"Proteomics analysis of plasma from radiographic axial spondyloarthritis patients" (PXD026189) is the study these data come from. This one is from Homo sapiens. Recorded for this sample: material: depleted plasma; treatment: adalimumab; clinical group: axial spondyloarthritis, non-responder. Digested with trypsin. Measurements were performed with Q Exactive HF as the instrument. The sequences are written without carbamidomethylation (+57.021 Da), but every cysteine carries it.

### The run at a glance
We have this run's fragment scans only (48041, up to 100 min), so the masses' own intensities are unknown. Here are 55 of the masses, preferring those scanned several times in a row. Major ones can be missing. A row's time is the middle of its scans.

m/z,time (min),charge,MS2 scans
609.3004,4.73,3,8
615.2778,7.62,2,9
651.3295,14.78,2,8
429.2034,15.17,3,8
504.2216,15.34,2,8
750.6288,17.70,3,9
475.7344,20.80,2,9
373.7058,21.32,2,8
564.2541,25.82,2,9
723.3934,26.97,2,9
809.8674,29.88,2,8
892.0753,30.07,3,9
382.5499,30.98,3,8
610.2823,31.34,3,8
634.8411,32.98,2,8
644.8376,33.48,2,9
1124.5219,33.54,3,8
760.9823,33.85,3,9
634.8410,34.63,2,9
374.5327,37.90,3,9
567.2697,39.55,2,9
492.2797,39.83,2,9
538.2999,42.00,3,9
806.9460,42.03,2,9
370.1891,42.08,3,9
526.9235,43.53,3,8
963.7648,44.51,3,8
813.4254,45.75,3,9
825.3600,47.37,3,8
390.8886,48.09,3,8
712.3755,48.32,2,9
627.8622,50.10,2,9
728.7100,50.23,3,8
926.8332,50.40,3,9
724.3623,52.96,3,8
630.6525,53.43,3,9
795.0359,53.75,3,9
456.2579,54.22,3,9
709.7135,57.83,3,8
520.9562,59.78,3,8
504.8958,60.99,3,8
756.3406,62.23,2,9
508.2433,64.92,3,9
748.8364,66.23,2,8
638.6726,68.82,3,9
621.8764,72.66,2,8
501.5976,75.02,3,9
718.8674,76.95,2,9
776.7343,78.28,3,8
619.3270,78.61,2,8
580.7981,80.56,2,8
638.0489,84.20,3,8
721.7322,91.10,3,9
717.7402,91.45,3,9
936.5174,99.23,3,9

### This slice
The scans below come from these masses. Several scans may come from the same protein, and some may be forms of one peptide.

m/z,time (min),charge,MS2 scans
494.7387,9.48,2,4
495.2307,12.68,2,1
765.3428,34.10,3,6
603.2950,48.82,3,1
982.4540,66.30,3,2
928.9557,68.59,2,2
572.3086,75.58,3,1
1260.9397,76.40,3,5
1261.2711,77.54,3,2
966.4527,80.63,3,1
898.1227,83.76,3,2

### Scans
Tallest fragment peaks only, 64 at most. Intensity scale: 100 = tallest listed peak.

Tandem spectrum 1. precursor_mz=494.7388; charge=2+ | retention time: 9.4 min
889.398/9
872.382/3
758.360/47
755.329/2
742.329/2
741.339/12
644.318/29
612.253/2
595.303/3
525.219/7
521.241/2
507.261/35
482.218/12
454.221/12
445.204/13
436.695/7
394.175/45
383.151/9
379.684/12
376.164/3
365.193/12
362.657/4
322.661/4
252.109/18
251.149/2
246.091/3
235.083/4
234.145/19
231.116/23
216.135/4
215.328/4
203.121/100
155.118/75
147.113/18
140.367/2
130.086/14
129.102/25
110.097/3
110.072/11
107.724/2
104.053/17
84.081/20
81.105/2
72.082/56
Fragment matches: 147.113 = y1 +K; 234.145 = y2 +S; 394.175 = y3 +C; 507.261 = y4 +I; 644.318 = y5 +H; 322.661 = y5^2; 758.360 = y6 +N; 379.684 = y6^2; 889.398 = y7 +M; 445.204 = y7^2; 231.116 = b2 +VM; 482.218 = b4 +NH; 595.303 = b5 +I; 755.329 = b6 +C; 129.102 = y1-18; 130.086 = y1-17; 216.135 = y2-18; 376.164 = y3-18; 741.339 = y6-17; 872.382 = y7-17; 436.695 = y7-17^2; 203.121 = a2; 454.221 = a4; 246.091 = MN internal; 251.149 = HI internal; 252.109 = NH internal; 365.193 = NHI internal; 383.151 = MNH internal; 525.219 = NHIC internal; 72.082 = immonium V; 84.081 = immonium K-17; 104.053 = immonium M; 110.072 = immonium H
Interpretation: VMNHICSK
Confidence in the match: 99%
Source protein: Afamin (AFM, P43652)

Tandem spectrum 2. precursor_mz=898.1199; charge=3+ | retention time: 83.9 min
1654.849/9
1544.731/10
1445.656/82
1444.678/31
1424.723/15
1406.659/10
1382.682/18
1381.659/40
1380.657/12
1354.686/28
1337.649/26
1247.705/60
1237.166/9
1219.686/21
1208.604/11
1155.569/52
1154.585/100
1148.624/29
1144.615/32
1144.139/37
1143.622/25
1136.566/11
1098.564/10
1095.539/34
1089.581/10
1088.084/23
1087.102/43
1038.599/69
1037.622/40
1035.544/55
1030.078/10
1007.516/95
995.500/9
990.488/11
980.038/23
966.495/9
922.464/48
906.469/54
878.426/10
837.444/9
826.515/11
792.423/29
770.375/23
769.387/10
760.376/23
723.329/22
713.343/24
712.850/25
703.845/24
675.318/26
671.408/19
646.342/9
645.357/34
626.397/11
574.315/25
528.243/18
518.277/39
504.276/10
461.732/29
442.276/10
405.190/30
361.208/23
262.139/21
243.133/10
Fragment matches: 262.139 = y2 +DK; 361.208 = y3 +V; 574.315 = y5 +NV; 645.357 = y6 +A; 792.423 = y7 +F; 906.469 = y8 +N; 1007.516 = y9 +T; 1154.585 = y10 +F; 1354.686 = y12 +SL; 837.444 = b7; 966.495 = b8 +E; 1095.539 = b9 +E; 1208.604 = b10 +L; 1337.649 = b11 +Q[Deamidated]; 712.850 = b12^2 +S; 769.387 = b13^2 +L; 990.488 = y9-17; 1136.566 = y10-18; 1406.659 = b12-18; 703.845 = b12-18^2; 760.376 = b13-18^2
Interpretation: LKHELTDEELQ[Deamidated]SLFTNFANVVDK selected as M+1
Confidence in the match: 90%
Source protein: Afamin (AFM, P43652)

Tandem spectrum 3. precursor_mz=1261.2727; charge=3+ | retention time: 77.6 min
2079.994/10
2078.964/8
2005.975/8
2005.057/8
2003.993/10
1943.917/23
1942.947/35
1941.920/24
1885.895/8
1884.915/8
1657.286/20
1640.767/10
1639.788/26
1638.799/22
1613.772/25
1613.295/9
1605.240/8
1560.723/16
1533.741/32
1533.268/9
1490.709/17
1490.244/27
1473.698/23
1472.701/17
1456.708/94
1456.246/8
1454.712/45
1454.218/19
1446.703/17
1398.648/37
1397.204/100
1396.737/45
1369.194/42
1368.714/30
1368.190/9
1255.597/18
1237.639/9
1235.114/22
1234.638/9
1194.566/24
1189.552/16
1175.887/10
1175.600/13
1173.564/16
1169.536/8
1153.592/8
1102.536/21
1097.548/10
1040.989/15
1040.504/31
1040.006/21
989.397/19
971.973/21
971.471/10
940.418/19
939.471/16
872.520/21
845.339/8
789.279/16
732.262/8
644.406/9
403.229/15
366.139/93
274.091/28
Fragment matches: 403.229 = y4; 644.406 = y6 +KL; 872.520 = y8 +VE; 1237.639 = y11 +YSD; 1560.723 = y13 +YC; 1885.895 = y16 +PN[Deamidated]L; 1942.947 = y17 +G; 971.973 = y17^2; 2079.994 = y18 +H; 1040.504 = y18^2; 1153.592 = y20^2 +LI; 1235.114 = y21^2 +Y; 1368.714 = y24^2 +PGL; 1397.204 = y25^2 +G; 1454.712 = y26^2 +N[Deamidated]; 1490.244 = y27^2 +A; 1533.741 = y28^2 +S; 1613.772 = y29^2 +C; 1657.286 = y30^2 +S; 1194.566 = y33^3 +GPN; 989.397 = b10; 1605.240 = y29-17^2; 940.418 = b19-17^2; 1102.536 = b22-18^2; 1255.597 = precursor-17^3
Interpretation: SLGPNSCSAN[Deamidated]GPGLYLIHGPN[Deamidated]LYCYSDVEKLNAAK
Confidence in the match: 98%
Source protein: Hemopexin (HPX, P02790)

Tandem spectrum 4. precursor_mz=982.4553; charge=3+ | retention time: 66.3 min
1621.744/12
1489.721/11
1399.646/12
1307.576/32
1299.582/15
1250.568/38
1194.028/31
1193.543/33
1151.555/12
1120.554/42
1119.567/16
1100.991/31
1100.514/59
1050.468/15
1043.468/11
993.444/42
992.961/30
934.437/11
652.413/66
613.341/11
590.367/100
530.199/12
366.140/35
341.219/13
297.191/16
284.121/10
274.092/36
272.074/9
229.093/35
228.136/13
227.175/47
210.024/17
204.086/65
Fragment matches: no assignments
Interpretation: no peptide assigned

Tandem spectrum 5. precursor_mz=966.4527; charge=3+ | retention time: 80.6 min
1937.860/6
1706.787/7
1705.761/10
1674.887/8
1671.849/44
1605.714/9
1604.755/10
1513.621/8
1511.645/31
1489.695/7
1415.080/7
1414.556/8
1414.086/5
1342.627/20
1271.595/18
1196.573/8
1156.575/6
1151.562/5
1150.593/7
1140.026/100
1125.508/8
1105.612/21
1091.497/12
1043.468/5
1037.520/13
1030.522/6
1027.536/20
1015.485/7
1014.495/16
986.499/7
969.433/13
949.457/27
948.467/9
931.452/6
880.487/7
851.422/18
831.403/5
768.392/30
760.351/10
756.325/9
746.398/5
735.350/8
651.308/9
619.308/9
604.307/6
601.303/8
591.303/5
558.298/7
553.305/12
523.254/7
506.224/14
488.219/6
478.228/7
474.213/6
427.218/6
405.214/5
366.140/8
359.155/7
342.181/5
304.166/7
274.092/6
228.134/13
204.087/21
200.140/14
Fragment matches: 1511.645 = y12; 756.325 = y12^2; 1937.860 = y16; 969.433 = y16^2; 1091.497 = y18^2 +PF; 1140.026 = y19^2 +P; 1196.573 = y20^2 +L; 359.155 = b4; 506.224 = b5 +F; 619.308 = b6 +L; 1015.485 = b18^2; 488.219 = b5-18; 601.303 = b6-18; 478.228 = a5; 304.166 = VGF internal; 342.181 = PPF internal; 427.218 = PTLD internal
Interpretation: SDVGFLPPFPTLDPEEKCQ[Deamidated]AYESNR
Confidence in the match: 75%
Other possibilities: SDVGFLPPFPTLDPEEKCQAYESN[Deamidated]R (prob. 5%)
The site of the modification is ambiguous.
Source protein: Afamin (AFM, P43652)

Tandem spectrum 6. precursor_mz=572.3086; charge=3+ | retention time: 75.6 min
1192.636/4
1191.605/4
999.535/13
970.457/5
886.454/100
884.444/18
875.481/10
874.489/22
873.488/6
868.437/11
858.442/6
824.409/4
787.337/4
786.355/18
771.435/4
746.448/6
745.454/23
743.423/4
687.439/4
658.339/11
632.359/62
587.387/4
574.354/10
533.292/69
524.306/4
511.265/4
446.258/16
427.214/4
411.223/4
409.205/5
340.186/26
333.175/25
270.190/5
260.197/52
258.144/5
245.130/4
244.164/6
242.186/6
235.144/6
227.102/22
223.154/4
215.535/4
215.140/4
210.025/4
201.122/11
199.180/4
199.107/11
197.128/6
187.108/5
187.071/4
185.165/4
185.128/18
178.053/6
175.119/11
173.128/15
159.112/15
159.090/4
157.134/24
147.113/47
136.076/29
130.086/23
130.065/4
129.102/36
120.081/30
Fragment matches: 147.113 = y1 +K; 333.175 = y3 +GE; 446.258 = y4 +L; 533.292 = y5 +S; 632.359 = y6 +V; 874.489 = y8 +EL; 1191.605 = y11 +STE; 185.128 = b2 +IA; 411.223 = b4 +PQ[Deamidated]; 524.306 = b5 +L; 129.102 = y1-18; 130.086 = y1-17; 258.144 = y2-18; 824.409 = b8-17; 157.134 = a2; 340.186 = PQ[Deamidated]L internal; 427.214 = PQ[Deamidated]LS internal
Interpretation: IAPQ[Deamidated]LSTEELVSLGEK
Confidence in the match: 95%
Source protein: Afamin (AFM, P43652)

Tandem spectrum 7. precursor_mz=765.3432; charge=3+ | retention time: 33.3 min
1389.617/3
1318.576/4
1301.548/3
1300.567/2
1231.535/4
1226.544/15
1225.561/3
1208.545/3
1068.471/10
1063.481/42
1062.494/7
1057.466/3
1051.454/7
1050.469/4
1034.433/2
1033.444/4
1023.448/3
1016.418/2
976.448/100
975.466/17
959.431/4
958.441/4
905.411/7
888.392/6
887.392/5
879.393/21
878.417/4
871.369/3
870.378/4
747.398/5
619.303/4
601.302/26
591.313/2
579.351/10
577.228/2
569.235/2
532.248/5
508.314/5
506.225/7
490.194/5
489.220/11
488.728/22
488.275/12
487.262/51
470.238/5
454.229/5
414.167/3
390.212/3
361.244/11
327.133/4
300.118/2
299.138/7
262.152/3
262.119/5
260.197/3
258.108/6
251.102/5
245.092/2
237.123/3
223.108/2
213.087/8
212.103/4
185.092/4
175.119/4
Fragment matches: no assignments
Interpretation: unknown
Some peaks fit a peptide that may have been co-isolated: FNKNNEGTYYSPNYNPQSR (3+, m/z 765.01): 175.119 = y1; 262.119 = b2; 262.152 = y2; 390.212 = b3; 487.262 = y4; 601.302 = y5; 878.417 = y7; 905.411 = b8; 975.466 = y8; 1062.494 = y9; 1068.471 = b9; 1225.561 = y10; 1231.535 = b10; 1318.576 = b11

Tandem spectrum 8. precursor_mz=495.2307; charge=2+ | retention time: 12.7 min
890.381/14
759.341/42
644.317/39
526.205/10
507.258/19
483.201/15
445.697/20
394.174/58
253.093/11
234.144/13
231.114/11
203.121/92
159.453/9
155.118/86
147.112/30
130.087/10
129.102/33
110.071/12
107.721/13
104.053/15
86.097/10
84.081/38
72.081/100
Against scan 1, this peptide measures about 0.98 Da heavier. The peaks in common include scan 1's b2, y1, y2, y3, y4 and y5. Moved by the same mass, divided by the ion's charge: scan 1's b4 to 483.201, y6 to 759.341, y7 to 890.381, y7^2 to 445.697.
Fragment matches: 147.112 = y1 +K; 234.144 = y2 +S; 394.174 = y3 +C; 507.258 = y4 +I; 644.317 = y5 +H; 759.341 = y6 +N[Deamidated]; 890.381 = y7 +M; 445.697 = y7^2; 231.114 = b2 +VM; 483.201 = b4 +N[Deamidated]H; 129.102 = y1-18; 130.087 = y1-17; 203.121 = a2; 253.093 = N[Deamidated]H internal; 526.205 = N[Deamidated]HIC internal; 72.081 = immonium V; 84.081 = immonium K-17; 86.097 = immonium L/I; 104.053 = immonium M; 110.071 = immonium H
Interpretation: VMN[Deamidated]HICSK
Confidence in the match: 99%
Source protein: Afamin (AFM, P43652)

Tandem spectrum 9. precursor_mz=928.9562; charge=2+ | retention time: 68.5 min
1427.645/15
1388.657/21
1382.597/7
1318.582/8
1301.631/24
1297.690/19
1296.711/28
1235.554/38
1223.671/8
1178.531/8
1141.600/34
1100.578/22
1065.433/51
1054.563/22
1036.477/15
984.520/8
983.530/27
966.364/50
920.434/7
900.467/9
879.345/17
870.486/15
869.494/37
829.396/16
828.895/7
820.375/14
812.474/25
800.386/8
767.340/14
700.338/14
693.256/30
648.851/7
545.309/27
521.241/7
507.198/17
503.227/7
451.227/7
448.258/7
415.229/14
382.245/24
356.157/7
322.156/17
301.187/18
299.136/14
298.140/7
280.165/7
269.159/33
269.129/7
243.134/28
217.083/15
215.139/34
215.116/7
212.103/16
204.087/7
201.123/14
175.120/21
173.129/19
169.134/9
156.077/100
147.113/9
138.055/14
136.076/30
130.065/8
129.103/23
Fragment matches: 156.077 = y1 +H; 269.159 = y2 +I; 382.245 = y3 +L; 545.309 = y4 +Y; 812.474 = y7 +PGL; 869.494 = y8 +G; 983.530 = y9 +N; 1054.563 = y10 +A; 1141.600 = y11 +S; 1301.631 = y12 +C; 1388.657 = y13 +S; 800.386 = y15^2 +PN; 828.895 = y16^2 +G; 201.123 = b2 +SL; 820.375 = y16-17^2; 451.227 = b5-18; 173.129 = a2; 920.434 = precursor-17^2; 212.103 = PN internal; 299.136 = PNS internal; 356.157 = GPNS internal; 136.076 = immonium Y
Interpretation: SLGPNSCSANGPGLYLIH
Confidence in the match: 99%
Source protein: Hemopexin (HPX, P02790)

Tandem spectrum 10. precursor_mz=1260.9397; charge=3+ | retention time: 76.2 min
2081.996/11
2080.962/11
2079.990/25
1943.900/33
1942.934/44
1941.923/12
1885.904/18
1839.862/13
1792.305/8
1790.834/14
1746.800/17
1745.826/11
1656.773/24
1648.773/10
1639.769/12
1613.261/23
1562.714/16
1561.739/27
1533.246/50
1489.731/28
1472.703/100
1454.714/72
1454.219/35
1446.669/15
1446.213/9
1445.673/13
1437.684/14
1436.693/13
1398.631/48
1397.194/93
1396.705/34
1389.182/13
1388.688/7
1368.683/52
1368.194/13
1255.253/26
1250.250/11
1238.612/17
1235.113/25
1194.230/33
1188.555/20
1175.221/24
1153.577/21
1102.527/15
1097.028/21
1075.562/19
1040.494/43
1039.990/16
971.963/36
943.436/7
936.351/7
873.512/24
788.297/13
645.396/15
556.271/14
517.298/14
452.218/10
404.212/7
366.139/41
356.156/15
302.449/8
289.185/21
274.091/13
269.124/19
Compared with scan 3, the neutral mass is about 1.00 Da lighter. Recurring here: scan 3's y16, y17, y17^2, y18, y18^2, y20^2, y21^2 and y25^2. Moved by the same mass, divided by the ion's charge: scan 3's y26^2 to 1454.219, y27^2 to 1489.731, y28^2 to 1533.246, y29^2 to 1613.261, y30^2 to 1656.773.
Fragment matches: 289.185 = y3 +AAK; 404.212 = y4 +N[Deamidated]; 517.298 = y5 +L; 645.396 = y6 +K; 873.512 = y8 +VE; 1075.562 = y10 +SD; 1238.612 = y11 +Y; 1398.631 = y12 +C; 1561.739 = y13 +Y; 1885.904 = y16 +PNL; 943.436 = y16^2; 1942.934 = y17 +G; 971.963 = y17^2; 2079.990 = y18 +H; 1040.494 = y18^2; 1097.028 = y19^2 +I; 1153.577 = y20^2 +L; 1235.113 = y21^2 +Y; 1368.683 = y24^2 +PGL; 1397.194 = y25^2 +G; 1454.219 = y26^2 +N; 1489.731 = y27^2 +A; 1533.246 = y28^2 +S; 1613.261 = y29^2 +C; 1656.773 = y30^2 +S; 1175.221 = y32^3 +PN; 1790.834 = y33^2 +G; 1194.230 = y33^3; 556.271 = b6; 1746.800 = b32^2; 1388.688 = y25-17^2; 452.218 = b5-17; 1445.673 = b27-18^2; 1255.253 = precursor-17^3; 269.124 = GPN internal; 356.156 = GPNS internal; 1389.182 = y25-17^2 isotope; 1454.714 = y26^2 isotope
Interpretation: SLGPNSCSANGPGLYLIHGPNLYCYSDVEKLN[Deamidated]AAK
Confidence in the match: 99%
Source protein: Hemopexin (HPX, P02790)

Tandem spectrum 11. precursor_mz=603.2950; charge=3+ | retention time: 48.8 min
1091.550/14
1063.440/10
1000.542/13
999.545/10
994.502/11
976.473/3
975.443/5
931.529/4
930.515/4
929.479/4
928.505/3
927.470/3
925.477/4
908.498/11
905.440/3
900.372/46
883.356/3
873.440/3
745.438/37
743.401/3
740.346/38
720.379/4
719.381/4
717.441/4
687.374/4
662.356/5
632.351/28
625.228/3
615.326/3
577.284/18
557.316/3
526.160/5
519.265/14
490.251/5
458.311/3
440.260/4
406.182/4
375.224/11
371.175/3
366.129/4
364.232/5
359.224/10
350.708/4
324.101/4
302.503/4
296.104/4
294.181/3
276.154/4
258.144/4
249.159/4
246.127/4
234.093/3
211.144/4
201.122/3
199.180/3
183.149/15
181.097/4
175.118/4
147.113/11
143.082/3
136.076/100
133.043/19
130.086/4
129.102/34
Fragment matches: 147.113 = y1 +K; 276.154 = y2 +E; 375.224 = y3 +V; 490.251 = y4 +D; 577.284 = y5 +S; 740.346 = y6 +Y; 900.372 = y7 +C; 1063.440 = y8 +Y; 364.232 = b3 +LIH; 632.351 = b6 +GPN; 745.438 = b7 +L; 908.498 = b8 +Y; 129.102 = y1-18; 130.086 = y1-17; 258.144 = y2-18; 883.356 = y7-17; 615.326 = b6-17; 199.180 = a2; 717.441 = a7; 296.104 = YC-28 internal; 324.101 = YC internal; 366.129 = YSD internal; 406.182 = HGPN internal; 526.160 = CYSD internal; 133.043 = immonium C(cam); 136.076 = immonium Y
Interpretation: LIHGPNLYCYSDVEK
Confidence in the match: 99%
Source protein: Hemopexin (HPX, P02790)

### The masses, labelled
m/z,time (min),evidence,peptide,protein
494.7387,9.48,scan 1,VMNHICSK,AFM
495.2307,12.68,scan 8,VMN[Deamidated]HICSK,AFM
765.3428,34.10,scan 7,unknown,-
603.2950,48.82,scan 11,LIHGPNLYCYSDVEK,HPX
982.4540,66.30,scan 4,unknown,-
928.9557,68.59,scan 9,SLGPNSCSANGPGLYLIH,HPX
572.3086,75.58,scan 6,IAPQ[Deamidated]LSTEELVSLGEK,AFM
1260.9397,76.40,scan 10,SLGPNSCSANGPGLYLIHGPNLYCYSDVEKLN[Deamidated]AAK,HPX
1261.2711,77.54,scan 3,SLGPNSCSAN[Deamidated]GPGLYLIHGPN[Deamidated]LYCYSDVEKLNAAK,HPX
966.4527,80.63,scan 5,SDVGFLPPFPTLDPEEKCQ[Deamidated]AYESNR (site uncertain),AFM
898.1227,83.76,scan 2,LKHELTDEELQ[Deamidated]SLFTNFANVVDK selected as M+1,AFM

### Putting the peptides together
- Scans 1, 2, 5, 6 and 8: 4 peptides of Afamin (AFM, P43652). These scans cover residues 131-155, 284-291, 438-453 and 557-579 of its 599 residues.
- Scans 3, 9, 10 and 11: 3 peptides of Hemopexin (HPX, P02790). These scans cover residues 412-446 of its 462 residues.